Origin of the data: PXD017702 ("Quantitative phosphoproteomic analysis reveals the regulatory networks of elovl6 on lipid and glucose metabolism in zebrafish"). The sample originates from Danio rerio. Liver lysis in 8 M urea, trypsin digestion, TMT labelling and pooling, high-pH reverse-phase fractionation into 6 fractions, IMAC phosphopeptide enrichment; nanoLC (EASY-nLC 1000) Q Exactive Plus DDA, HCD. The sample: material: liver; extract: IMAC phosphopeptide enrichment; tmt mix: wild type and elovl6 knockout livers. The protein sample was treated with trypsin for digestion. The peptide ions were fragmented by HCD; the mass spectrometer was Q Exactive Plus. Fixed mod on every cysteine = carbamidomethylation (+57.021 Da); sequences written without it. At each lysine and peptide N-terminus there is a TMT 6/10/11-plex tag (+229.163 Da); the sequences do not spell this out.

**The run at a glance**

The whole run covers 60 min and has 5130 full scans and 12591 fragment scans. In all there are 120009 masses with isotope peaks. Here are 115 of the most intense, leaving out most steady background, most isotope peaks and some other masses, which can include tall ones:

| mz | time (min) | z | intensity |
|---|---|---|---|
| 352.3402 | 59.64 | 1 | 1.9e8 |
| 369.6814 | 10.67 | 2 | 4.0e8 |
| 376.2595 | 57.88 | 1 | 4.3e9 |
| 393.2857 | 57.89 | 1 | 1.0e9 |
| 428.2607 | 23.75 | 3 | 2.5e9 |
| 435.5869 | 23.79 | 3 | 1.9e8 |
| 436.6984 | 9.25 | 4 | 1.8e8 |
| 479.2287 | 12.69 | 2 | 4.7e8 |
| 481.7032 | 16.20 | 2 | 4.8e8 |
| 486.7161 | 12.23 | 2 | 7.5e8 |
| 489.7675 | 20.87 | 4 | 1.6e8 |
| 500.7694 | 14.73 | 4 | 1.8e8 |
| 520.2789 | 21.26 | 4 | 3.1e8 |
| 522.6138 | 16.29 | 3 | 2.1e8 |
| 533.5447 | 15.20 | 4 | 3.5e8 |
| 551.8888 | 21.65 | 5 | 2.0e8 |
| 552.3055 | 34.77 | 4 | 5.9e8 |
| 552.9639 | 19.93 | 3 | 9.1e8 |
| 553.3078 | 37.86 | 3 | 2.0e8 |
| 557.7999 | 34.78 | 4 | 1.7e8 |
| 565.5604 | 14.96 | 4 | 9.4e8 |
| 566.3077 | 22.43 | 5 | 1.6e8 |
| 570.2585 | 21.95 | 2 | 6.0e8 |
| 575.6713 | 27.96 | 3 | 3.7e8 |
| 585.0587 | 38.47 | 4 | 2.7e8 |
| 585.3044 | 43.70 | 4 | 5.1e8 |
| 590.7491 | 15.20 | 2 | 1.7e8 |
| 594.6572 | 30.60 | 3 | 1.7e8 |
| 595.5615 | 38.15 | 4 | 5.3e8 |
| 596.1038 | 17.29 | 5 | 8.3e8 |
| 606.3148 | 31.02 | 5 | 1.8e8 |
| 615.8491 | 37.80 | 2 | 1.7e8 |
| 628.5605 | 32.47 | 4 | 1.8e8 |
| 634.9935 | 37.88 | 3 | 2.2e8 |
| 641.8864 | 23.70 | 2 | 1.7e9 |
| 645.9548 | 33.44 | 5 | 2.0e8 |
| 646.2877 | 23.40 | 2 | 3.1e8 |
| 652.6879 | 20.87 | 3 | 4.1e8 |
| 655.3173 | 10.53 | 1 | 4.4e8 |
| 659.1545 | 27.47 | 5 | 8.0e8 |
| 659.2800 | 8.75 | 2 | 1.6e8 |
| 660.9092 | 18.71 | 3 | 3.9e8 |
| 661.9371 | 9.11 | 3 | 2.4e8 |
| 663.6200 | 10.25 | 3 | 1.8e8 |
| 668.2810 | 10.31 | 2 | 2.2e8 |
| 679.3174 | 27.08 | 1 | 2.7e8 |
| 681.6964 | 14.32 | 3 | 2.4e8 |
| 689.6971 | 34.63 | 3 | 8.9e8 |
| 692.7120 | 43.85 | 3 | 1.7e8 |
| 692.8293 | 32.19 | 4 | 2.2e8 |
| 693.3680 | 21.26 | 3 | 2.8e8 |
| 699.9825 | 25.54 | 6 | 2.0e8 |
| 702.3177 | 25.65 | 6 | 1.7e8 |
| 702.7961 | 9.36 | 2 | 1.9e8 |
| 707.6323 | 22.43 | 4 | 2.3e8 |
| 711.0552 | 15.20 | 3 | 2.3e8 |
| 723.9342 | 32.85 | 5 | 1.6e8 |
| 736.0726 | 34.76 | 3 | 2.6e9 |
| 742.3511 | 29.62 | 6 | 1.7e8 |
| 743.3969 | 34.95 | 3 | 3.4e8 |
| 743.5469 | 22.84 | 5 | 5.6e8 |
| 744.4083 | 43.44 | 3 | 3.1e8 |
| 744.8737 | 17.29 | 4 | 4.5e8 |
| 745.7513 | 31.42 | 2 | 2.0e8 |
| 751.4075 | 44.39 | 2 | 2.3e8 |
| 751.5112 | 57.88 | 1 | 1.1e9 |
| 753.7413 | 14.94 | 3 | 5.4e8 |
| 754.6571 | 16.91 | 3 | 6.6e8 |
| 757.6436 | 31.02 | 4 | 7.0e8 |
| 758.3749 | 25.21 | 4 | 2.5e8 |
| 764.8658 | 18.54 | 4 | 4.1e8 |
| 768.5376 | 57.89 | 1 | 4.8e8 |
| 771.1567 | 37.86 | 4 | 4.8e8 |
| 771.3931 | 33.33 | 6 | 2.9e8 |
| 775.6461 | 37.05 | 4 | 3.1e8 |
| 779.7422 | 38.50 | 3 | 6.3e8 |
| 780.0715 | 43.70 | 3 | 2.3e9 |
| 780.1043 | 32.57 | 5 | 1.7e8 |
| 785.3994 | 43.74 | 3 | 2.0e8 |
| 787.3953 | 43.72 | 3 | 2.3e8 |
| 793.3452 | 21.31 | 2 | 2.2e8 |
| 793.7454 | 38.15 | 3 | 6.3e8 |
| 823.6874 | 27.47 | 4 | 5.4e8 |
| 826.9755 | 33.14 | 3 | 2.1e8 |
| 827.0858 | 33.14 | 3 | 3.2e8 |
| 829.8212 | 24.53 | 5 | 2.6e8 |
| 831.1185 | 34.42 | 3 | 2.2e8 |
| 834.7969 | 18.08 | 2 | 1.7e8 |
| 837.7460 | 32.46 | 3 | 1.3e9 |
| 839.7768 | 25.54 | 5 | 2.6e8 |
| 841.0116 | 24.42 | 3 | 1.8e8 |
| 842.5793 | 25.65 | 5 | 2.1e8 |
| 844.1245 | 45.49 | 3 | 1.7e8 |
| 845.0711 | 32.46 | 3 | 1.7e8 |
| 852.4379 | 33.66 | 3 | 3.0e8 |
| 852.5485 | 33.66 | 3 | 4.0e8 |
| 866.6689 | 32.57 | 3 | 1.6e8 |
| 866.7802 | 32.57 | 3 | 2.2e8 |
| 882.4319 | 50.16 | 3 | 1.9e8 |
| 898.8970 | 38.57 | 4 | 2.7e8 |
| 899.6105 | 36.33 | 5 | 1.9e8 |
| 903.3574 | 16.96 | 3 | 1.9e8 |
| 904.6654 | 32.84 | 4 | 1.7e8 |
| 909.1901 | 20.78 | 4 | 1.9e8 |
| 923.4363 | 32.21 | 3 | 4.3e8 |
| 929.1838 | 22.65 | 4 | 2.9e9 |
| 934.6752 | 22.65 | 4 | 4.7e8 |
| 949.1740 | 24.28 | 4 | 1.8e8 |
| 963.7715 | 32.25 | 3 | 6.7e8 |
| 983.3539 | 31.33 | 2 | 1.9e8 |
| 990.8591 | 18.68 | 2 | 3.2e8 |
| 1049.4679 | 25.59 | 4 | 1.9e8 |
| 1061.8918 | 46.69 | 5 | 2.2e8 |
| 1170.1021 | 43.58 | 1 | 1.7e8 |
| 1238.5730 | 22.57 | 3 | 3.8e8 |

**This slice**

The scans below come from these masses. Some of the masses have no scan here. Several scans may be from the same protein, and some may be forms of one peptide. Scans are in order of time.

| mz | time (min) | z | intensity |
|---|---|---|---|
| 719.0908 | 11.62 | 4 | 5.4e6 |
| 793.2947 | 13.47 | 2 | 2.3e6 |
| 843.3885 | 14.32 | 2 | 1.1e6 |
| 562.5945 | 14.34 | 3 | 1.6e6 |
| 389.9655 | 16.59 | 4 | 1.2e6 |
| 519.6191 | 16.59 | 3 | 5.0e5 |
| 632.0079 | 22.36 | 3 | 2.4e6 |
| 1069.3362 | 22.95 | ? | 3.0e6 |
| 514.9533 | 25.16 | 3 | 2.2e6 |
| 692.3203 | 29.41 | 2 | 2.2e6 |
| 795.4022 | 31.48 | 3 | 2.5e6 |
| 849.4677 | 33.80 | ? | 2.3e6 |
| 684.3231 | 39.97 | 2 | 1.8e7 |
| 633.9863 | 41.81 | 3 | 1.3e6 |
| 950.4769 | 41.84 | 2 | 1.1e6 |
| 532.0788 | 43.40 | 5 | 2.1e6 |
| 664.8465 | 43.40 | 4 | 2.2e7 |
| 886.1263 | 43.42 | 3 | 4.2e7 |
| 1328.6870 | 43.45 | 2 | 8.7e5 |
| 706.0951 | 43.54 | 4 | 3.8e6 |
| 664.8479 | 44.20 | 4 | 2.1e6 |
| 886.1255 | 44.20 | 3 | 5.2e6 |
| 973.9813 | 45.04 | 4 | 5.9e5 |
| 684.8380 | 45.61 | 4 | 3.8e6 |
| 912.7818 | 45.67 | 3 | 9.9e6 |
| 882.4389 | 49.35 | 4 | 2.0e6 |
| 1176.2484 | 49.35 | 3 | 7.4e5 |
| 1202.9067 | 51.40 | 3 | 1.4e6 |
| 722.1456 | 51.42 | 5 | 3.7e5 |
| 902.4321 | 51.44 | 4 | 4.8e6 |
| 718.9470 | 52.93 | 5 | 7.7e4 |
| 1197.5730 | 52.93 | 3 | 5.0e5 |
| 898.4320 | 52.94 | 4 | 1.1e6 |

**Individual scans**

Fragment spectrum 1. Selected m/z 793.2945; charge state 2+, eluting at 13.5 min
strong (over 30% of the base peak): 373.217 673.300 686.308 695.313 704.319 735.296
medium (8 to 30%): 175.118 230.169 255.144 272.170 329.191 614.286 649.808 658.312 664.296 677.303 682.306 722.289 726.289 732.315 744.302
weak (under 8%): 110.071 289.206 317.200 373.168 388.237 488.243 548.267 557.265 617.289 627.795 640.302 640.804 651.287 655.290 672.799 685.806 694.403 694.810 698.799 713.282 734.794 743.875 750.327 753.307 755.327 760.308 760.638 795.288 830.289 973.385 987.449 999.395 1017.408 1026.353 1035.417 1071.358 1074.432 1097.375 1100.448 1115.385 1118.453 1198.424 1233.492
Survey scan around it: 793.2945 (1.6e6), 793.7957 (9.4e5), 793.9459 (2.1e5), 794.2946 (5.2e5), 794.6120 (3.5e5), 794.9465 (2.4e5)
Assignment: SACS[+79.9663]DTS[+79.9663]DTPR
Probability: 90%
Other contenders: SACS[+79.9663]DT[+79.9663]SDTPR (prob. 5%)
These differ only in where the modification sits.
Protein: Microtubule-actin cross-linking factor 1 isoform X1 (macf1a, A0AB32T8N6)
Fragment assignments (first sequence): y3 at 373.217 | precursor-H3PO4^2 at 744.302 | y2 at 272.170 | b5-H3PO4 at 732.315 | y1 at 175.118 | y6-H3PO4 at 658.312 | y2-NH3 at 255.144 | tag ion at 230.169 | b2 at 388.237 | b4-H3PO4 at 617.289 | b5 at 830.289 | b1 at 317.200 | y4 at 488.243 | b8-H3PO4 at 1115.385 | b3 at 548.267 | y5-H3PO4 at 557.265 | a1 at 289.206

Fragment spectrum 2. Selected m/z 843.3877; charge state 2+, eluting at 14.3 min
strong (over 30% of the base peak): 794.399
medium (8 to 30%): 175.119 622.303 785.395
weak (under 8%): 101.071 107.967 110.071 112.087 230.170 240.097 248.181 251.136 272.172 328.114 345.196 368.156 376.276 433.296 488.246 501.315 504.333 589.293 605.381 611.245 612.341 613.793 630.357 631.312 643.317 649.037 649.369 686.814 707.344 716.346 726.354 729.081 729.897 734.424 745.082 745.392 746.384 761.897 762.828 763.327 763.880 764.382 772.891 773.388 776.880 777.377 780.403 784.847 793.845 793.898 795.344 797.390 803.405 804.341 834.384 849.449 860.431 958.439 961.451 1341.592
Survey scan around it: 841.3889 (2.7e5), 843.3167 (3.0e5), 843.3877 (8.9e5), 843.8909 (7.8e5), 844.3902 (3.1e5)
Assignment: DGS[+79.9663]RTDDEVVQR
Probability: 90%
Other contenders: DGSRT[+79.9663]DDEVVQR (prob. 5%)
These differ only in where the modification sits.
Protein: Endoplasmin (hsp90b1, Q7T3L3)
Fragment assignments (first sequence): precursor-H3PO4^2 at 794.399 | y11-H3PO4^2 at 622.303 | y1 at 175.119 | y5 at 630.357 | b7-H3PO4 at 958.439 | y6 at 745.392 | b1 at 345.196 | tag ion at 230.170 | Imm-R-NH3 at 112.087 | y4 at 501.315 | b11-H3PO4^2 at 707.344 | y8 at 961.451 | b10-H3PO4^2 at 643.317 | Imm-Q at 101.071 | y5-H2O at 612.341 | y11 at 1341.592 | precursor-H2O^2 at 834.384

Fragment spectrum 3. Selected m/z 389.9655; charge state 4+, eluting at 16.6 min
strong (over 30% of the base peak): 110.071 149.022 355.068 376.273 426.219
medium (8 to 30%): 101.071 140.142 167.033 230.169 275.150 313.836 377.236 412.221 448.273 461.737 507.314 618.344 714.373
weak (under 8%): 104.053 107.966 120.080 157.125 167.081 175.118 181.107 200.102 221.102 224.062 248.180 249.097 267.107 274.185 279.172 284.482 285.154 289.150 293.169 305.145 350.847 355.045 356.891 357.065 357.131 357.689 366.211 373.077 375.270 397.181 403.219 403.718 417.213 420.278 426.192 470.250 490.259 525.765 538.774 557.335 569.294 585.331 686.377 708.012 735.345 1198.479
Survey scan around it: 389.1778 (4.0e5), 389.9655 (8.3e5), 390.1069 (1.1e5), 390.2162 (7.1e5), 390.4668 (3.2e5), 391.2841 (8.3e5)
Assignment: FAHEHAQMK
Probability: 99%
Protein: Malic enzyme (me1, A7MC82)
Fragment assignments: Imm-H at 110.071 | b5^2 at 426.219 | y1 at 376.273 | y2 at 507.314 | b4 at 714.373 | tag ion at 230.169 | b6^2 at 461.737 | b2 at 448.273 | y3-NH3 at 618.344 | b1 at 377.236 | Imm-Q at 101.071 | b3 at 585.331 | b7^3 at 350.847 | Imm-M at 104.053 | b3^2 at 293.169 | a3 at 557.335 | Imm-F at 120.080 | b5-H2O^2 at 417.213 | a4 at 686.377 | b7^2 at 525.765 | HE-H2O internal at 249.097 | a2 at 420.278 | HE internal at 267.107 | b4^2 at 357.689 | AQ internal at 200.102 | b5^3 at 284.482

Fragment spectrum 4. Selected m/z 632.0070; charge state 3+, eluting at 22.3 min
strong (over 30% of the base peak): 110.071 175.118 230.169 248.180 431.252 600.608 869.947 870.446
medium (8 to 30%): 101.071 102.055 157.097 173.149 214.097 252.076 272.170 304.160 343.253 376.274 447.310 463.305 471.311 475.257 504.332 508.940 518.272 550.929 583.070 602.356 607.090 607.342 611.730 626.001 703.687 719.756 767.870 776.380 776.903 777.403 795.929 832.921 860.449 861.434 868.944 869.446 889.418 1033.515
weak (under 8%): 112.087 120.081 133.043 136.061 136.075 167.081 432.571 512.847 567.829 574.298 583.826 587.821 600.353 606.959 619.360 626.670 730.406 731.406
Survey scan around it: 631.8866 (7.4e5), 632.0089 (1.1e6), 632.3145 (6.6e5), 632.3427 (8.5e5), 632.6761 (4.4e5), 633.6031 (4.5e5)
Assignment: LQMQSTDAKEER
Probability: 99%
Protein: Putative monooxygenase p33MONOX (p33monox, A4QNZ7)
Fragment assignments: tag ion at 230.169 | y5^2 at 431.252 | y1 at 175.118 | y2 at 304.160 | b10^2 at 795.929 | b7 at 1033.515 | Imm-E at 102.055 | b2 at 471.311 | b11^2 at 860.449 | b1 at 343.253 | Imm-Q at 101.071 | precursor-H2O^3 at 626.001 | y11^2 at 776.380 | y11-NH3^2 at 767.870 | b3 at 602.356 | b9^2 at 731.406 | b4 at 730.406 | Imm-R-NH3 at 112.087

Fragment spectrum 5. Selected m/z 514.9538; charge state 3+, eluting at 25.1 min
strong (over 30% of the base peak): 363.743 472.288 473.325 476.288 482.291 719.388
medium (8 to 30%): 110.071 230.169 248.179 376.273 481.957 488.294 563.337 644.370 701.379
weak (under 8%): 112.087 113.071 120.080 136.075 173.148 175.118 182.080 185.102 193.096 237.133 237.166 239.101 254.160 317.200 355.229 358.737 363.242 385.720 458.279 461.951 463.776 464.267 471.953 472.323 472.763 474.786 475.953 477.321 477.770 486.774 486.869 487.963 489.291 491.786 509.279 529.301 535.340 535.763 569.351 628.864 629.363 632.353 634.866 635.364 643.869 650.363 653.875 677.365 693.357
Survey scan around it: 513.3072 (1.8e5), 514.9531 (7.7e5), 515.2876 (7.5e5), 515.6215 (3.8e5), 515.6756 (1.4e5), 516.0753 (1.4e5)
Assignment: SFVSS[+79.9663]PRPK
Probability: 95%
Protein: Myelin basic protein (mbpa, I3ITP3)
Fragment assignments: precursor-H3PO4^3 at 482.291 | y4^2 at 363.743 | y2 at 473.325 | b5-H3PO4 at 719.388 | tag ion at 230.169 | y1 at 376.273 | b3 at 563.337 | b2 at 464.267 | PR internal at 254.160 | Imm-F at 120.080 | b1 at 317.200 | Imm-R-NH3 at 112.087 | b7-H3PO4^2 at 486.774 | y2^2 at 237.166 | y4-NH3^2 at 355.229 | b7^2 at 535.763 | a3 at 535.340 | precursor-NH3^3 at 509.279 | b4-H2O at 632.353 | b4 at 650.363

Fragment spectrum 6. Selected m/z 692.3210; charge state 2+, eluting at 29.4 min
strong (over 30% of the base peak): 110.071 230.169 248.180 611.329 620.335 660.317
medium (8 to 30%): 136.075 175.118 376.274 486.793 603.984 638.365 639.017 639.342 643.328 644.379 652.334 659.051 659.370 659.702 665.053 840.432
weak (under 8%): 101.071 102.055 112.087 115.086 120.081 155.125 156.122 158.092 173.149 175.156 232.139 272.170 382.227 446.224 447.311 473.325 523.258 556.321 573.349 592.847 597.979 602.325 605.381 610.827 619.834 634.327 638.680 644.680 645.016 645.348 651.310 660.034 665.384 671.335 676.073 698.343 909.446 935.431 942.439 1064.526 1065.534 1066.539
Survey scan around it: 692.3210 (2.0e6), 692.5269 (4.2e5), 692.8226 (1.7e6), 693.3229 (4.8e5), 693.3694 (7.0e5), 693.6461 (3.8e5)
Assignment: M[+15.9949]S[+79.9663]GFIYQGR
Probability: 90%
Protein: Rho guanine nucleotide exchange factor 6 isoform X1 (arhgef6, A0AB32T5Z9)
Fragment assignments: tag ion at 230.169 | precursor-CH4SO^2 at 660.317 | y1 at 175.118 | precursor-H3PO4^2 at 643.328 | Imm-Y at 136.075 | y7 at 840.432 | Imm-Q at 101.071 | y4 at 523.258 | y1-NH3 at 158.092 | y2 at 232.139 | Imm-R-NH3 at 112.087 | Imm-F at 120.081 | y8-H3PO4 at 909.446 | b2-H3PO4 at 446.224

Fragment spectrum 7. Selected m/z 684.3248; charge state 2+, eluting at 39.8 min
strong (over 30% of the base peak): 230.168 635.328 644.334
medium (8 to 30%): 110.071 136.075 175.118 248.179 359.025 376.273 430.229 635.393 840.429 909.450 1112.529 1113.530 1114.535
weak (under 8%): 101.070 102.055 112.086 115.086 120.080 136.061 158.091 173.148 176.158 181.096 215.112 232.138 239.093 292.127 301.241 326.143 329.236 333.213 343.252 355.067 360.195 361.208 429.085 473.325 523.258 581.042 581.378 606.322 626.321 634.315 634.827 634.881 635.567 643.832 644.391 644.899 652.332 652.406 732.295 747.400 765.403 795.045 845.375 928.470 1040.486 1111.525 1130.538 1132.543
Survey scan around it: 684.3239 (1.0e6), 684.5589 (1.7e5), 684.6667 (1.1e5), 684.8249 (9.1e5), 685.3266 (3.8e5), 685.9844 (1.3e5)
Against scan 6, this peptide measures about 15.99 Da lighter. The peaks in common include that scan's y1, y2, y4 and y7.
Assignment: MS[+79.9663]GFIYQGR
Probability: 99%
Protein: Rho guanine nucleotide exchange factor 6 isoform X1 (arhgef6, A0AB32T5Z9)
Fragment assignments: precursor-H3PO4^2 at 635.328 | tag ion at 230.168 | b2-H3PO4 at 430.229 | y1 at 175.118 | Imm-Y at 136.075 | y7 at 840.429 | y8-H3PO4 at 909.450 | b1 at 361.208 | b5-H3PO4 at 747.400 | a1 at 333.213 | Imm-F at 120.080 | y4 at 523.258 | y1-NH3 at 158.091 | b4-H3PO4 at 634.315 | Imm-R-NH3 at 112.086 | Imm-Q at 101.070 | y2 at 232.138 | y3 at 360.195 | b5 at 845.375 | b4 at 732.295 | y2-NH3 at 215.112

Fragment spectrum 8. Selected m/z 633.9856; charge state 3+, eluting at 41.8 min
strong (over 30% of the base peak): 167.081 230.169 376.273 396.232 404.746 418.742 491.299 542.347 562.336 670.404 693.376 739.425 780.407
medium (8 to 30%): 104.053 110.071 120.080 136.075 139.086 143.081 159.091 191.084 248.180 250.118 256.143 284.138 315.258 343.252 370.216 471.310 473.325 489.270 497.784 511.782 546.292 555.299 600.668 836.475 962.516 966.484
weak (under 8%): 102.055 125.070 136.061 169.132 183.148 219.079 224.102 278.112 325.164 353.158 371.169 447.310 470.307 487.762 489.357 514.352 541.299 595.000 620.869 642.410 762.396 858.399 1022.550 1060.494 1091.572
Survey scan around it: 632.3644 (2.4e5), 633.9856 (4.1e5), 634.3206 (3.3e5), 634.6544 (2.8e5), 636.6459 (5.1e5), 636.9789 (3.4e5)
Assignment: IQAQS[+79.9663]PWSMADK
Probability: 99%
Protein: Intersectin-1 (itsn1, A0A8M2BIP7)
Fragment assignments: y1 at 376.273 | y3 at 562.336 | y2 at 491.299 | y5 at 780.407 | b5-H3PO4 at 739.425 | tag ion at 230.169 | y4 at 693.376 | b4 at 670.404 | b3 at 542.347 | b2 at 471.310 | Imm-W at 159.091 | b1 at 343.252 | PW-CO internal at 256.143 | SM-CO internal at 191.084 | Imm-M at 104.053 | y6 at 966.484 | a1 at 315.258 | b6-H3PO4 at 836.475 | PW internal at 284.138 | SM internal at 219.079 | a4 at 642.410 | b7-H3PO4 at 1022.550 | y5-H2O at 762.396 | PWS-H2O internal at 353.158 | a3 at 514.352 | PWS internal at 371.169

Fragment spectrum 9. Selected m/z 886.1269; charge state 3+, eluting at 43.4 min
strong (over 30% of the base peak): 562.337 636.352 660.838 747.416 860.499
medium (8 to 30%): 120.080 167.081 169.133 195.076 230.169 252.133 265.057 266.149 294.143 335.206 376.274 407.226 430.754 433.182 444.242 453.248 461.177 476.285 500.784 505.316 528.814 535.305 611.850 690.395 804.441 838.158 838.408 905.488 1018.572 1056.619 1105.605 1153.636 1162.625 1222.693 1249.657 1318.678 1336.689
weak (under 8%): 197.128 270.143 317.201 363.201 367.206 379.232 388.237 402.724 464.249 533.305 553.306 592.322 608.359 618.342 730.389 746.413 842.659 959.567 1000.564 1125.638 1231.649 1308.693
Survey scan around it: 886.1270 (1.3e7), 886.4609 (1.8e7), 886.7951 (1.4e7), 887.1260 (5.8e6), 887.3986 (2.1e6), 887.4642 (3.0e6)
Assignment: SAFTPATLSGSSPS[+79.9663]PVLGQGEK
Probability: 99%
Protein: Intersectin-1 (itsn1, A0A8M2BIP7)
Fragment assignments: y5 at 747.416 | b4 at 636.352 | y6 at 860.499 | y3 at 562.337 | y10^2 at 660.838 | b12 at 1336.689 | y1 at 376.274 | b7 at 905.488 | y10-H3PO4 at 1222.693 | y10-H3PO4^2 at 611.850 | b6 at 804.441 | y8^2 at 528.814 | y8 at 1056.619 | b8 at 1018.572 | b3 at 535.305 | PS[+79.9663]PV internal at 461.177 | y4 at 690.395 | b12-H2O at 1318.678 | tag ion at 230.169 | b11 at 1249.657 | TPA-H2O internal at 252.133 | PS[+79.9663] internal at 265.057 | b9 at 1105.605 | PV-CO internal at 169.133 | y6^2 at 430.754 | Imm-F at 120.080 | y2 at 505.316 | b10 at 1162.625 | b2 at 388.237 | PV internal at 197.128 | a12 at 1308.693 | TPA internal at 270.143 | y7 at 959.567 | y5-NH3 at 730.389 | b8-H2O at 1000.564 | b4-H2O at 618.342 | a4 at 608.359 | y9-H3PO4 at 1125.638 | b1 at 317.201 | b11-H2O at 1231.649

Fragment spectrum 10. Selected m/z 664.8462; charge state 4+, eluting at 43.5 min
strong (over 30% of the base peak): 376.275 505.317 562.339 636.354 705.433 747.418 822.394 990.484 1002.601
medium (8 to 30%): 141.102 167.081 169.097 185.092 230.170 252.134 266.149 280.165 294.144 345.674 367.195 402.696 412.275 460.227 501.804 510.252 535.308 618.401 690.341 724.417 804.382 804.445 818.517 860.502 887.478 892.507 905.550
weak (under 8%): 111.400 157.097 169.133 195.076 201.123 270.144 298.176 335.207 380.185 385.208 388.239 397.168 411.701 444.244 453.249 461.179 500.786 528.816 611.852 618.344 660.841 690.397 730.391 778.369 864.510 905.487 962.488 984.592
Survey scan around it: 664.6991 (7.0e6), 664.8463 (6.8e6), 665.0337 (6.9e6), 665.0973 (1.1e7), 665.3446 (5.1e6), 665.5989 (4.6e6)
Same neutral mass as scan 9, at another charge and at about the same time. The peaks in common include that scan's y1, y2, y3, y4, y5, y6, y8^2 and y10^2.
Assignment: SAFTPATLSGSSPS[+79.9663]PVLGQGEK
Probability: 85%
Other contenders: SAFTPATLSGSS[+79.9663]PSPVLGQGEK (prob. 10%)
These differ only in where the modification sits.
Protein: Intersectin-1 (itsn1, A0A8M2BIP7)
Fragment assignments (first sequence): y2 at 505.317 | y1 at 376.275 | b4 at 636.354 | y5 at 747.418 | y3 at 562.339 | TPA-H2O internal at 252.134 | b7-H2O at 887.478 | tag ion at 230.170 | y6 at 860.502 | b6 at 804.445 | b3 at 535.308 | b7 at 905.487 | b4-H2O at 618.344 | y4 at 690.397 | TPA internal at 270.144 | y10^2 at 660.841 | PS[+79.9663]PV internal at 461.179 | y10-H3PO4^2 at 611.852 | y17^2 at 962.488 | y8^2 at 528.816 | b2 at 388.239 | y5-NH3 at 730.391

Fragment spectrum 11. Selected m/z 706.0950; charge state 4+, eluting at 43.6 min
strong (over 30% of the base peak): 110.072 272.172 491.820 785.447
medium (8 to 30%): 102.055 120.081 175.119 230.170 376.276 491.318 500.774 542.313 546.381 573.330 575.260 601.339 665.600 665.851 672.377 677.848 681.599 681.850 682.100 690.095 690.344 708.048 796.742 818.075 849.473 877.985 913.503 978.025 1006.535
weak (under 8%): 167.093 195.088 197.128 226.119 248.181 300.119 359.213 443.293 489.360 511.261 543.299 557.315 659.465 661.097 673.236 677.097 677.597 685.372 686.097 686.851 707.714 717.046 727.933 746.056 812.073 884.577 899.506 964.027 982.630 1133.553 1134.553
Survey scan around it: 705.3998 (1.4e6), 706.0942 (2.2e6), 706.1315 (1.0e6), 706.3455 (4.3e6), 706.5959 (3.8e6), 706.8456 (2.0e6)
Assignment: not identified

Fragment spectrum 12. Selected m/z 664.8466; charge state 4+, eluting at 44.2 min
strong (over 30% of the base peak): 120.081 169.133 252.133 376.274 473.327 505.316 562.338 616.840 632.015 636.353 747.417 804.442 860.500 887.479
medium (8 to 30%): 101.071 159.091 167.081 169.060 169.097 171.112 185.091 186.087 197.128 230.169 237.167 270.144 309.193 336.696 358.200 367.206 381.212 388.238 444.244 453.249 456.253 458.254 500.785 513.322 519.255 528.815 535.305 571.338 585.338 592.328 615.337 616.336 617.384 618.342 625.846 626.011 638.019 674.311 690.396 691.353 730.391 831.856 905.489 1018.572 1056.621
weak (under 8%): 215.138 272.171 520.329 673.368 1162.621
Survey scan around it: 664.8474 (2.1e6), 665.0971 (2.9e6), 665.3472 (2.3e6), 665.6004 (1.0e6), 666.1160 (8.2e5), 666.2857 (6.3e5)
Assignment: SAFTPATLSGSS[+79.9663]PSPVLGQGEK
Probability: 45%
Other contenders: SAFTPATLSGSSPS[+79.9663]PVLGQGEK (prob. 35%); SAFTPATLSGS[+79.9663]SPSPVLGQGEK (prob. 15%)
These differ only in where the modification sits.
Protein: Intersectin-1 (itsn1, A0A8M2BIP7)
Fragment assignments (first sequence): y3 at 562.338 | b4 at 636.353 | y1 at 376.274 | y5 at 747.417 | Imm-F at 120.081 | TPA-H2O internal at 252.133 | y6 at 860.500 | b7-H2O at 887.479 | PV-CO internal at 169.133 | y2 at 505.316 | b6 at 804.442 | b3 at 535.305 | y8^2 at 528.815 | b7 at 905.489 | tag ion at 230.169 | b4-H2O at 618.342 | PV internal at 197.128 | y8 at 1056.621 | y4 at 690.396 | TPA internal at 270.144 | y4-H2O^2 at 336.696 | b8 at 1018.572 | Imm-Q at 101.071 | PA internal at 169.097 | b2 at 388.238 | y5-NH3 at 730.391 | PS-H2O internal at 167.081 | PS internal at 185.091 | PSPV internal at 381.212 | LG internal at 171.112 | GQ internal at 186.087 | b10 at 1162.621 | y4-NH3 at 673.368 | TL internal at 215.138

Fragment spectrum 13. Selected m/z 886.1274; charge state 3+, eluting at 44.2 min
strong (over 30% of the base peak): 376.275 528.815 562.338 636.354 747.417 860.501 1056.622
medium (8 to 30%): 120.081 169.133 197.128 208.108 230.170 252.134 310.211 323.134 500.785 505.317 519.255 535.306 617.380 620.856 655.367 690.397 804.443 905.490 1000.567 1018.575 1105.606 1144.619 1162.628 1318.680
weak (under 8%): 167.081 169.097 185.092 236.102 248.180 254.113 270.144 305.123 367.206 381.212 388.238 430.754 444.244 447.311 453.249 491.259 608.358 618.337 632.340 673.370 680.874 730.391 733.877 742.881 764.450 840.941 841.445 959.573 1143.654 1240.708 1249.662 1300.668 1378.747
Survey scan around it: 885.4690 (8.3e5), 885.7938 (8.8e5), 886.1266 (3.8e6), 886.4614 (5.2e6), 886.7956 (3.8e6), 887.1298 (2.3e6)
Same precursor as scan 9. A modification may sit on another residue here, which would move the fragments between the two sites. The peaks in common include that scan's y3, y4, y5, y6, y6^2, y7, y8 and y8^2.
Assignment: SAFTPATLSGSS[+79.9663]PSPVLGQGEK
Probability: 98%
Protein: Intersectin-1 (itsn1, A0A8M2BIP7)
Fragment assignments: y5 at 747.417 | b4 at 636.354 | y6 at 860.501 | y3 at 562.338 | y8^2 at 528.815 | y8 at 1056.622 | y1 at 376.275 | b7 at 905.490 | PV-CO internal at 169.133 | b10 at 1162.628 | tag ion at 230.170 | b8 at 1018.575 | b6 at 804.443 | b9 at 1105.606 | PV internal at 197.128 | b3 at 535.306 | b12-H3PO4 at 1318.680 | y4 at 690.397 | y10^2 at 620.856 | TPA-H2O internal at 252.134 | y2 at 505.317 | PVL internal at 310.211 | b10-H2O at 1144.619 | b8-H2O at 1000.567 | y11-H3PO4^2 at 655.367 | Imm-F at 120.081 | y10 at 1240.708 | PSPV internal at 381.212 | TPA internal at 270.144 | b2 at 388.238 | y9 at 1143.654 | PS-H2O internal at 167.081 | y7 at 959.573 | PS internal at 185.092 | b11 at 1249.662 | PA internal at 169.097 | y5-NH3 at 730.391 | b4-H2O at 618.337 | y4-NH3 at 673.370 | a4 at 608.358 | y6^2 at 430.754

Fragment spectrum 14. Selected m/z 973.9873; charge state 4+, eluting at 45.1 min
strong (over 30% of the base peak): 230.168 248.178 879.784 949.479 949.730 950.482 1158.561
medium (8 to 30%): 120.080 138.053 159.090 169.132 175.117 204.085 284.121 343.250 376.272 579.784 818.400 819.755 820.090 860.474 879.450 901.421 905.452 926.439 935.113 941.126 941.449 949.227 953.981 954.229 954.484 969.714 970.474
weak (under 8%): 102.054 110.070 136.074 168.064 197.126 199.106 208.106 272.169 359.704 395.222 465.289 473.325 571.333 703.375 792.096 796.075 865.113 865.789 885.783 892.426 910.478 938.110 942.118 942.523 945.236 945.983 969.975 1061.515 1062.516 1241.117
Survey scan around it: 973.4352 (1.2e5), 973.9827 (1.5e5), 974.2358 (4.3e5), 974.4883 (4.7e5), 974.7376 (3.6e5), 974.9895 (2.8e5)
Assignment: LSGTDDGVSPAWRDDGLGKAPT[+79.9663]PPVSQAWMSR
Probability: 50%
Other contenders: LSGTDDGVS[+79.9663]PAWRDDGLGKAPTPPVSQAWMSR (prob. 15%); other (prob. 35%)
These differ only in where the modification sits.
Protein: Intersectin-1 (itsn1, A0A8M2BIP7), if the peptide is right
Fragment assignments (first sequence): b10 at 1158.561 | precursor-H3PO4^4 iso1 at 949.730 | precursor-H3PO4^4 at 949.479 | tag ion at 230.168 | b20^3 iso1 at 820.090 | b6 at 818.400 | b15^2 at 901.421 | b20^3 at 819.755 | y1 at 175.117 | b1 at 343.250 | y10^2 at 579.784 | precursor-NH3^4 at 969.714 | Imm-W at 159.090 | b5 at 703.375 | b9 iso1 at 1062.516 | b19^3 at 796.075 | b9 at 1061.515

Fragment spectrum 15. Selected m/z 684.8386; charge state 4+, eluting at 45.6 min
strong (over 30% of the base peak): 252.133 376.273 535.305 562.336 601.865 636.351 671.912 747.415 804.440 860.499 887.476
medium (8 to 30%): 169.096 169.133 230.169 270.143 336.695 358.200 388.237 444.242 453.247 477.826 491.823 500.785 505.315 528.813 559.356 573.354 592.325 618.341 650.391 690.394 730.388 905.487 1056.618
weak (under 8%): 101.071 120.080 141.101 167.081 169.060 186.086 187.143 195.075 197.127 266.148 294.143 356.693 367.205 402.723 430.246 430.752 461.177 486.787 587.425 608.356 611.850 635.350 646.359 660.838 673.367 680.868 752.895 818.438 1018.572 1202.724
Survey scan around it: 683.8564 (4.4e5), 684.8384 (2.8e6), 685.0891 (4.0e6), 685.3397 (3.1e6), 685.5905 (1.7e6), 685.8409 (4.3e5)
Relative to scan 13, the neutral mass is about 79.96 Da heavier. The peaks in common include that scan's y2, y3, y4, y5, y6, y6^2, y8 and y8^2. Shifted by that mass, divided by the ion's charge: that scan's y10^2 to 660.838.
Assignment: SAFTPATLSGSS[+79.9663]PS[+79.9663]PVLGQGEK
Probability: 70%
Other contenders: SAFTPATLS[+79.9663]GSSPS[+79.9663]PVLGQGEK (prob. 15%); SAFTPATLSGS[+79.9663]SPS[+79.9663]PVLGQGEK (prob. 15%)
These differ only in where the modification sits.
Protein: Intersectin-1 (itsn1, A0A8M2BIP7)
Fragment assignments (first sequence): b4 at 636.351 | y5 at 747.415 | y3 at 562.336 | y1 at 376.273 | TPA-H2O internal at 252.133 | y6 at 860.499 | b7-H2O at 887.476 | b3 at 535.305 | b6 at 804.440 | b7 at 905.487 | tag ion at 230.169 | b4-H2O at 618.341 | PV-CO internal at 169.133 | y2 at 505.315 | y4 at 690.394 | TPA internal at 270.143 | y8 at 1056.618 | y8^2 at 528.813 | y4-H2O^2 at 336.695 | PA internal at 169.096 | b2 at 388.237 | y5-NH3 at 730.388 | GQ internal at 186.086 | b8 at 1018.572 | PV internal at 197.127 | PS[+79.9663]PV internal at 461.177 | Imm-F at 120.080 | PA-CO internal at 141.101 | y10^2 at 660.838 | a4 at 608.356 | y10-H3PO4^2 at 611.850 | y6^2 at 430.752 | Imm-Q at 101.071 | y4-NH3 at 673.367

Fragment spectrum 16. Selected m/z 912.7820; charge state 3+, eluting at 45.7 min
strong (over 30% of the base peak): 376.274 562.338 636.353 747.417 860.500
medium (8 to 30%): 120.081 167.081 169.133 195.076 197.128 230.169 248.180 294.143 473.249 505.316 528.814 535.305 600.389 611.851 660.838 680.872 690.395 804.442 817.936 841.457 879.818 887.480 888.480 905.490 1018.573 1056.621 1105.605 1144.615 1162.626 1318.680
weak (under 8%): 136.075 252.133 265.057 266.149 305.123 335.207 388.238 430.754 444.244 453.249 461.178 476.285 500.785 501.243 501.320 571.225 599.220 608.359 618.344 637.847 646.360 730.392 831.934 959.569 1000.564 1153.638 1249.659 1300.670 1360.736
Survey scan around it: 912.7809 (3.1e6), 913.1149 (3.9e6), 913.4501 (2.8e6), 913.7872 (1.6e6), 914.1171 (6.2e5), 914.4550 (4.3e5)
Against scan 13, the neutral mass is about 79.96 Da heavier. Shared peaks include scan 13's y3, y4, y5, y6, y6^2, y7, y8 and y8^2. Shifted by that mass, divided by the ion's charge: that scan's y10^2 to 660.838.
Assignment: SAFTPATLSGSS[+79.9663]PS[+79.9663]PVLGQGEK
Probability: 98%
Protein: Intersectin-1 (itsn1, A0A8M2BIP7)
Fragment assignments: y5 at 747.417 | b4 at 636.353 | y6 at 860.500 | y3 at 562.338 | y1 at 376.274 | b10 at 1162.626 | b7 at 905.490 | tag ion at 230.169 | b8 at 1018.573 | y8^2 at 528.814 | b12-H3PO4 at 1318.680 | b6 at 804.442 | b3 at 535.305 | y8 at 1056.621 | b9 at 1105.605 | y10^2 at 660.838 | y4 at 690.395 | y10-H3PO4^2 at 611.851 | PV-CO internal at 169.133 | PV internal at 197.128 | Imm-F at 120.081 | b7-H2O iso1 at 888.480 | b7-H2O at 887.480 | b10-H2O at 1144.615 | y2 at 505.316 | b8-H2O at 1000.564 | b2 at 388.238 | PS[+79.9663]PV internal at 461.178 | S[+79.9663]P internal at 265.057 | y5-NH3 at 730.392 | b4-H2O at 618.344 | b11 at 1249.659 | y7 at 959.569 | a4 at 608.359 | y6^2 at 430.754

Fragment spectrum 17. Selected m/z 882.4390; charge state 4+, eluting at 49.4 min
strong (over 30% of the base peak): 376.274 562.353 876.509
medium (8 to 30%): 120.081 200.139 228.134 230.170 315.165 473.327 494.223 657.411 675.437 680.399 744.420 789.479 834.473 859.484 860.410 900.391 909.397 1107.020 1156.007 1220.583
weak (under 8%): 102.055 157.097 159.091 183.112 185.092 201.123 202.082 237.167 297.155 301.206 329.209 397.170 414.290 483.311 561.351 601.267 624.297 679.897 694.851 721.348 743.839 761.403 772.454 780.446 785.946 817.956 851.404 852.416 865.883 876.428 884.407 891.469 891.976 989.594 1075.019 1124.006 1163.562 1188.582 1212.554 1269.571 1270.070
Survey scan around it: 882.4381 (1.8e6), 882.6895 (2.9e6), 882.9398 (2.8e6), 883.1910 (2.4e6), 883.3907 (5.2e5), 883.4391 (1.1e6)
Assignment: ALS[+79.9663]YDDNLERPM[+15.9949]SPPPSDINISNLWK
Probability: 99%
Protein: Putative monooxygenase p33MONOX (p33monox, A4QNZ7)
Fragment assignments: y2 at 562.353 | y1 at 376.274 | y5 at 876.509 | tag ion at 230.170 | y4 at 789.479 | b18-H3PO4^2 at 1107.020 | b18^2 at 1156.007 | y3 at 675.437 | b13-H2O^2 at 900.391 | NL-CO internal at 200.139 | b13^2 at 909.397 | NL internal at 228.134 | y5-NH3 at 859.484 | PPPSD internal at 494.223 | b13-H3PO4^2 at 860.410 | b20-H3PO4^2 at 1220.583 | NIS internal at 315.165 | SN internal at 202.082 | b3-H3PO4 at 483.311 | IS internal at 201.123 | b20^2 iso1 at 1270.070 | b10^2 at 743.839 | b19-H3PO4^2 at 1163.562 | b2 at 414.290 | b1 at 301.206 | b6-H3PO4 at 876.428 | b10-H3PO4^2 at 694.851 | Imm-W at 159.091 | SP internal at 185.092 | PPSD internal at 397.170 | NIS-H2O internal at 297.155 | y4-NH3 at 772.454 | PPSDIN internal at 624.297 | b19^2 at 1212.554 | b20^2 at 1269.571 | y6 at 989.594 | IS-H2O internal at 183.112 | Imm-E at 102.055 | b12^2 at 865.883 | b5-H3PO4 at 761.403 | SP-CO internal at 157.097

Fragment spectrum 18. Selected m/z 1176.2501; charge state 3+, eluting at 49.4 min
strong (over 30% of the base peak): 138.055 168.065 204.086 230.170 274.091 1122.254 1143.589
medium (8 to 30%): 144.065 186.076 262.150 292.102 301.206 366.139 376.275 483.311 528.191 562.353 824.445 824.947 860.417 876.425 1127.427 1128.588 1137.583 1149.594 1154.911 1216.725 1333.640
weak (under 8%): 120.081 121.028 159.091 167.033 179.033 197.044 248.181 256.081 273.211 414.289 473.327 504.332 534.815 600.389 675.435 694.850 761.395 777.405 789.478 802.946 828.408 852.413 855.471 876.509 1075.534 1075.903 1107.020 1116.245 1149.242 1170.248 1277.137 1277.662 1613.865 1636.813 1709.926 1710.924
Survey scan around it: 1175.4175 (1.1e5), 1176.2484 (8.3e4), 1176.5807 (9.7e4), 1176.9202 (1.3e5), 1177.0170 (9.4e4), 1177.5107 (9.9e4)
Same neutral mass as scan 17, in a different charge state and at about the same time. Shared peaks include that scan's b1, b2, y1, y2, y3, y4 and y5.
Assignment: ALS[+79.9663]YDDNLERPM[+15.9949]SPPPSDINISNLWK
Probability: 99%
Protein: Putative monooxygenase p33MONOX (p33monox, A4QNZ7)
Fragment assignments: precursor-H3PO4^3 at 1143.589 | tag ion at 230.170 | y1 at 376.275 | b1 at 301.206 | b3-H3PO4 at 483.311 | y2 at 562.353 | y8 at 1216.725 | precursor-CH4SO^3 at 1154.911 | b6-H3PO4 at 876.425 | b13-H3PO4^2 at 860.417 | y13^2 at 855.471 | b2 at 414.289 | y5 at 876.509 | a1 at 273.211 | b5-H3PO4 at 761.395 | b18-H3PO4^2 at 1107.020 | y3 at 675.435 | precursor-H2O^3 at 1170.248 | y4 at 789.478 | y13 iso1 at 1710.924 | b10-H3PO4^2 at 694.850 | y13 at 1709.926 | Imm-W at 159.091

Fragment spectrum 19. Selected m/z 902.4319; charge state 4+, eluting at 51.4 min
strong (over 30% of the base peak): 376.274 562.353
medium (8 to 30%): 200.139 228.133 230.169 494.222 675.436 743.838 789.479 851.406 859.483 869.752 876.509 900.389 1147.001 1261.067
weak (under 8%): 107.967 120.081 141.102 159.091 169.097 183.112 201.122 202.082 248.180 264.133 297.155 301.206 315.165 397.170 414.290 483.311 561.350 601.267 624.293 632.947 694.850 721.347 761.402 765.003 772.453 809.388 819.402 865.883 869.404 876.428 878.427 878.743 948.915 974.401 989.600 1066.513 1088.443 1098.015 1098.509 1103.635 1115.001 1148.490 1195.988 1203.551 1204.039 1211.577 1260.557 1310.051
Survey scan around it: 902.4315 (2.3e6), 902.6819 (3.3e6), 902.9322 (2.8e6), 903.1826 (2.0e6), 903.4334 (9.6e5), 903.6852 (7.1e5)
Relative to scan 18, the neutral mass is about 79.97 Da heavier. Shared peaks include scan 18's b1, b2, y1, y2, y3, y4 and y5.
Assignment: ALS[+79.9663]YDDNLERPM[+15.9949]S[+79.9663]PPPSDINISNLWK
Probability: 99%
Protein: Putative monooxygenase p33MONOX (p33monox, A4QNZ7)
Fragment assignments: y2 at 562.353 | y1 at 376.274 | y5 at 876.509 | b13-H3PO4^2 at 900.389 | y4 at 789.479 | tag ion at 230.169 | b10^2 at 743.838 | y3 at 675.436 | b18-H3PO4^2 at 1147.001 | NL internal at 228.133 | y5-NH3 at 859.483 | NL-CO internal at 200.139 | PPPSD internal at 494.222 | b20-H3PO4^2 iso1 at 1261.067 | b10-H3PO4^2 at 694.850 | b3-H3PO4 at 483.311 | b18^2 at 1195.988 | b19-H3PO4^2 at 1203.551 | NIS internal at 315.165 | Imm-W at 159.091 | b14-H3PO4^2 at 948.915 | PPSD internal at 397.170 | IS internal at 201.122 | b6-H3PO4 at 876.428 | SN internal at 202.082 | b20-H3PO4^2 at 1260.557 | b12^2 at 865.883 | y4-NH3 at 772.453 | y6 at 989.600 | b5-H3PO4 at 761.402 | NIS-H2O internal at 297.155 | PPSDIN internal at 624.293 | b6 at 974.401 | b1 at 301.206 | y20^3 at 878.427 | b7 at 1088.443 | b2 at 414.290 | y7 at 1103.635 | IS-H2O internal at 183.112

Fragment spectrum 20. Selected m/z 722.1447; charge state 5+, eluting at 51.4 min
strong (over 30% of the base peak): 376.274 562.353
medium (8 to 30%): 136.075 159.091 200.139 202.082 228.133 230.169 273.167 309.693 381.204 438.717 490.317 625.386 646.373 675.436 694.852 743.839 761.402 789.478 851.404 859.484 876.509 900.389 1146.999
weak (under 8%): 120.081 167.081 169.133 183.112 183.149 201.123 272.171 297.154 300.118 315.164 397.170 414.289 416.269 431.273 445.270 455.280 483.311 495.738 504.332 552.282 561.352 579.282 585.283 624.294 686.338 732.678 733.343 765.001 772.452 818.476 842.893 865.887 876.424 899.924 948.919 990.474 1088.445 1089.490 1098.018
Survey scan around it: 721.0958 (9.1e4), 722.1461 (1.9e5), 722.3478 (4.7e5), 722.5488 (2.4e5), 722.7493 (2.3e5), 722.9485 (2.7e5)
Same neutral mass as scan 19, in a different charge state and at about the same time. The peaks in common include scan 19's b7, b10^2, b12^2, y1, y2, y3, y4 and y5.
Assignment: ALS[+79.9663]YDDNLERPM[+15.9949]S[+79.9663]PPPSDINISNLWK
Probability: 98%
Protein: Putative monooxygenase p33MONOX (p33monox, A4QNZ7)
Fragment assignments: y2 at 562.353 | y1 at 376.274 | Imm-W at 159.091 | y4 at 789.478 | y3 at 675.436 | tag ion at 230.169 | y5 at 876.509 | b5-H3PO4 at 761.402 | NL internal at 228.133 | b10^2 at 743.839 | NL-CO internal at 200.139 | b10-H3PO4^2 at 694.852 | b18-H3PO4^2 at 1146.999 | b4-H3PO4 at 646.373 | y5-NH3 at 859.484 | b13-H3PO4^2 at 900.389 | y2-NH3^2 at 273.167 | Imm-Y at 136.075 | SN internal at 202.082 | b6-H3PO4 at 876.424 | b7-H3PO4 at 990.474 | b14-H3PO4^2 at 948.919 | b3-H3PO4 at 483.311 | NIS-H2O internal at 297.154 | IS internal at 201.123 | PPSD internal at 397.170 | NIS internal at 315.164 | b7 at 1088.445 | IS-H2O internal at 183.112 | y4-NH3 at 772.452 | b2 at 414.289 | b17-H3PO4^2 at 1089.490 | PPSDIN internal at 624.294 | b12^2 at 865.887 | PSD internal at 300.118

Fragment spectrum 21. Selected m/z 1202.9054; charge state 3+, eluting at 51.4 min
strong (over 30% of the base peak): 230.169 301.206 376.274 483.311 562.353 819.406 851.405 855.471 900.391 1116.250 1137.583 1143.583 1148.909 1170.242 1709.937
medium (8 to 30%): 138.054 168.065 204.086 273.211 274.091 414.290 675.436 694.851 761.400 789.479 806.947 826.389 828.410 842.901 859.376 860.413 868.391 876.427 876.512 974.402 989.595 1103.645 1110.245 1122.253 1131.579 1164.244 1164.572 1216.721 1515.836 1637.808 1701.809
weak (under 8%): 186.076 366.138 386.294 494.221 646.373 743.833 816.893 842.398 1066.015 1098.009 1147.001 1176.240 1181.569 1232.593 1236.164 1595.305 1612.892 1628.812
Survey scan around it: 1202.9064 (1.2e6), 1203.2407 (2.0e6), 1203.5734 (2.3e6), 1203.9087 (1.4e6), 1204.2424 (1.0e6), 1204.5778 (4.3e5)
Same neutral mass as scan 19, in a different charge state and at about the same time. Shared peaks include that scan's b10^2, y1, y2, y3, y4, y5, y6 and y7.
Assignment: ALS[+79.9663]YDDNLERPM[+15.9949]S[+79.9663]PPPSDINISNLWK
Probability: 99%
Protein: Putative monooxygenase p33MONOX (p33monox, A4QNZ7)
Fragment assignments: precursor-H3PO4^3 at 1170.242 | y13^2 at 855.471 | tag ion at 230.169 | y1 at 376.274 | y13 at 1709.937 | b3-H3PO4 at 483.311 | y2 at 562.353 | b1 at 301.206 | b13-H3PO4^2 at 900.391 | y5 at 876.512 | y8 at 1216.721 | b2 at 414.290 | b10-H3PO4^2 at 694.851 | y12^2 at 806.947 | b6-H3PO4 at 876.427 | b5-H3PO4 at 761.400 | a1 at 273.211 | y3 at 675.436 | y7 at 1103.645 | y4 at 789.479 | y11 at 1515.836 | b6 at 974.402 | b5 at 859.376 | y6 at 989.595 | y12 at 1612.892 | a2 at 386.294 | b18-H3PO4^2 at 1147.001 | b9-H3PO4 at 1232.593 | b10^2 at 743.833 | b4-H3PO4 at 646.373 | b12-H3PO4^2 at 816.893 | PPPSD internal at 494.221 | precursor-CH4SO^3 at 1181.569

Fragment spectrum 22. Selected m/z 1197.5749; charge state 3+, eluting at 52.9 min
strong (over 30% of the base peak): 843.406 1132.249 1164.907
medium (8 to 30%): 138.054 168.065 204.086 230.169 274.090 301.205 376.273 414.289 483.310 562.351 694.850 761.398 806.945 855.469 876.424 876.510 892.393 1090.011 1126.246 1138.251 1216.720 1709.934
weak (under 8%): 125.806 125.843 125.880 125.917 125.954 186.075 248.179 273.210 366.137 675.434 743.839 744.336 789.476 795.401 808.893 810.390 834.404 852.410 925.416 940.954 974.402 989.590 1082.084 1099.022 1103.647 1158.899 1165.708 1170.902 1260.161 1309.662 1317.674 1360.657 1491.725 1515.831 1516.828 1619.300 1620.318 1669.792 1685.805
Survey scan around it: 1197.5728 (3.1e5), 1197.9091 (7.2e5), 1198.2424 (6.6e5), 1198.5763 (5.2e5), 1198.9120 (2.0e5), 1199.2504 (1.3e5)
Against scan 20, this peptide measures about 15.98 Da lighter. Shared peaks include that scan's b2, b10^2, y1, y2, y3, y4 and y5.
Assignment: ALS[+79.9663]YDDNLERPMS[+79.9663]PPPSDINISNLWK
Probability: 99%
Protein: Putative monooxygenase p33MONOX (p33monox, A4QNZ7)
Fragment assignments: precursor-H3PO4^3 at 1164.907 | y13^2 at 855.469 | tag ion at 230.169 | y1 at 376.273 | y13 at 1709.934 | b13-H3PO4^2 at 892.393 | b3-H3PO4 at 483.310 | y2 at 562.351 | y8 at 1216.720 | b2 at 414.289 | y5 at 876.510 | b1 at 301.205 | b6-H3PO4 at 876.424 | y12^2 at 806.945 | b10-H3PO4^2 at 694.850 | b5-H3PO4 at 761.398 | y20-H3PO4^2 at 1260.161 | y11 iso1 at 1516.828 | y11 at 1515.831 | a1 at 273.210 | y4 at 789.476 | y17-H3PO4^2 at 1082.084 | y21-H3PO4^2 at 1317.674 | b10^2 iso1 at 744.336 | y3 at 675.434 | y6 at 989.590 | b10^2 at 743.839 | b12-H3PO4^2 at 808.893 | b6 at 974.402

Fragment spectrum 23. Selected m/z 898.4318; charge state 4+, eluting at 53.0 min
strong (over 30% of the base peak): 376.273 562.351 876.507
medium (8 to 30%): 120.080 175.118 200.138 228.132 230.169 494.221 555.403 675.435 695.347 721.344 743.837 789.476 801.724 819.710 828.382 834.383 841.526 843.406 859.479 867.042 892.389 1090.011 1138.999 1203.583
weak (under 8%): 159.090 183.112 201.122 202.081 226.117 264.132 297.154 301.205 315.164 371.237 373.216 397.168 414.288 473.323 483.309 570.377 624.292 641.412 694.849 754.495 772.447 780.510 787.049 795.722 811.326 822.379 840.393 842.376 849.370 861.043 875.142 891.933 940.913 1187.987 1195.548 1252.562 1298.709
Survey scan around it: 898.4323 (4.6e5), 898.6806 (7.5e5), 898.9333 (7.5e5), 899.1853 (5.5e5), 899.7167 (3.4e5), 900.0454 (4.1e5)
Same neutral mass as scan 22, at another charge and at about the same time. Shared peaks include scan 22's b1, b2, b10^2, y1, y2, y3, y4 and y5.
Assignment: ALS[+79.9663]YDDNLERPMS[+79.9663]PPPSDINISNLWK
Probability: 95%
Protein: Putative monooxygenase p33MONOX (p33monox, A4QNZ7)
Fragment assignments: y2 at 562.351 | y1 at 376.273 | y5 at 876.507 | b13-H3PO4^2 at 892.389 | tag ion at 230.169 | y3 at 675.435 | b10^2 at 743.837 | y4 at 789.476 | b18-H3PO4^2 at 1138.999 | y5-NH3 at 859.479 | PPPSD internal at 494.221 | NL-CO internal at 200.138 | NL internal at 228.132 | b10-H3PO4^2 iso1 at 695.347 | b18^2 at 1187.987 | SN internal at 202.081 | IS internal at 201.122 | b20-H3PO4^2 at 1252.562 | NIS internal at 315.164 | b10-H3PO4^2 at 694.849 | b14-H3PO4^2 at 940.913 | b2 at 414.288 | b3-H3PO4 at 483.309 | b12-NH3^2 at 849.370 | PPSD internal at 397.168 | IS-H2O internal at 183.112 | y4-NH3 at 772.447 | b1 at 301.205 | Imm-W at 159.090 | NIS-H2O internal at 297.154 | PPSDIN internal at 624.292 | b19-H3PO4^2 at 1195.548

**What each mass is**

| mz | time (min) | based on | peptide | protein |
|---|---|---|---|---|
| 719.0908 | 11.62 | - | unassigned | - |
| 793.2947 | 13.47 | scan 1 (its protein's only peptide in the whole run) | SACS[+79.9663]DTS[+79.9663]DTPR (site uncertain) | macf1a (rests on one peptide) |
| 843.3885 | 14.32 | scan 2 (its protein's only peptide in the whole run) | DGS[+79.9663]RTDDEVVQR (site uncertain) | hsp90b1 (rests on one peptide) |
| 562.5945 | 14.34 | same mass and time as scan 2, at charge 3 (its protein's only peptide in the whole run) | DGS[+79.9663]RTDDEVVQR (site uncertain) | hsp90b1 (rests on one peptide) |
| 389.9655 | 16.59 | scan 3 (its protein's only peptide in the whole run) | FAHEHAQMK | me1 (rests on one peptide) |
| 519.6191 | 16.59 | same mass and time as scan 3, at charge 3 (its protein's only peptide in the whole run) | FAHEHAQMK | me1 (rests on one peptide) |
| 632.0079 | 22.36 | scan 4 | LQMQSTDAKEER | p33monox |
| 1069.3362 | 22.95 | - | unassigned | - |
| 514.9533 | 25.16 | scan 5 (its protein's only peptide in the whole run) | SFVSS[+79.9663]PRPK | mbpa (rests on one peptide) |
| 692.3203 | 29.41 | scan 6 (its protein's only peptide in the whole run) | M[+15.9949]S[+79.9663]GFIYQGR | arhgef6 (rests on one peptide) |
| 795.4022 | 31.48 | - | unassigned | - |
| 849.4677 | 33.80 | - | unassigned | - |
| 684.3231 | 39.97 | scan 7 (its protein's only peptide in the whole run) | MS[+79.9663]GFIYQGR | arhgef6 (rests on one peptide) |
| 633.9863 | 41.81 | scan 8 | IQAQS[+79.9663]PWSMADK | itsn1 |
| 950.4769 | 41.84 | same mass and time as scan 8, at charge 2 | IQAQS[+79.9663]PWSMADK | itsn1 |
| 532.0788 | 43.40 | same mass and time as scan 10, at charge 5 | SAFTPATLSGSSPS[+79.9663]PVLGQGEK (site uncertain) | itsn1 |
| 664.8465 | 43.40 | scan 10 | SAFTPATLSGSSPS[+79.9663]PVLGQGEK (site uncertain) | itsn1 |
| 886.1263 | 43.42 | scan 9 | SAFTPATLSGSSPS[+79.9663]PVLGQGEK | itsn1 |
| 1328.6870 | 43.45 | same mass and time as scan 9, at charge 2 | SAFTPATLSGSSPS[+79.9663]PVLGQGEK | itsn1 |
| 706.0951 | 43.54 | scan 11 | unassigned | - |
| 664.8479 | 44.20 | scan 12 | SAFTPATLSGSS[+79.9663]PSPVLGQGEK (site uncertain) | itsn1 |
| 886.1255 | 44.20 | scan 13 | SAFTPATLSGSS[+79.9663]PSPVLGQGEK | itsn1 |
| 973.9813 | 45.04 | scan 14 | LSGTDDGVSPAWRDDGLGKAPT[+79.9663]PPVSQAWMSR (uncertain) | itsn1, if the peptide is right |
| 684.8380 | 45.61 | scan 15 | SAFTPATLSGSS[+79.9663]PS[+79.9663]PVLGQGEK (site uncertain) | itsn1 |
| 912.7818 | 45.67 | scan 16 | SAFTPATLSGSS[+79.9663]PS[+79.9663]PVLGQGEK | itsn1 |
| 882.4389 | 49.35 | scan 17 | ALS[+79.9663]YDDNLERPM[+15.9949]SPPPSDINISNLWK | p33monox |
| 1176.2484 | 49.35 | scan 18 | ALS[+79.9663]YDDNLERPM[+15.9949]SPPPSDINISNLWK | p33monox |
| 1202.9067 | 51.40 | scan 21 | ALS[+79.9663]YDDNLERPM[+15.9949]S[+79.9663]PPPSDINISNLWK | p33monox |
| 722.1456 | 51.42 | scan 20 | ALS[+79.9663]YDDNLERPM[+15.9949]S[+79.9663]PPPSDINISNLWK | p33monox |
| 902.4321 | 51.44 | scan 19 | ALS[+79.9663]YDDNLERPM[+15.9949]S[+79.9663]PPPSDINISNLWK | p33monox |
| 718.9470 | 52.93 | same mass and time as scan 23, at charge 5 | ALS[+79.9663]YDDNLERPMS[+79.9663]PPPSDINISNLWK | p33monox |
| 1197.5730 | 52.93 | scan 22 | ALS[+79.9663]YDDNLERPMS[+79.9663]PPPSDINISNLWK | p33monox |
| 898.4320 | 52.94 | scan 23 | ALS[+79.9663]YDDNLERPMS[+79.9663]PPPSDINISNLWK | p33monox |

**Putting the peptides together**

- Scans 4, 17, 18, 19, 20, 21, 22 and 23: 2 peptides of Putative monooxygenase p33MONOX (p33monox, A4QNZ7). These scans cover residues 35-60 and 154-165 of its 317 residues.
- Scans 8, 9, 10, 12, 13, 15 and 16: 2 peptides of Intersectin-1 (itsn1, A0A8M2BIP7). These scans cover residues 705-716 and 906-927 of its 1751 residues. Scan 14 may belong here too.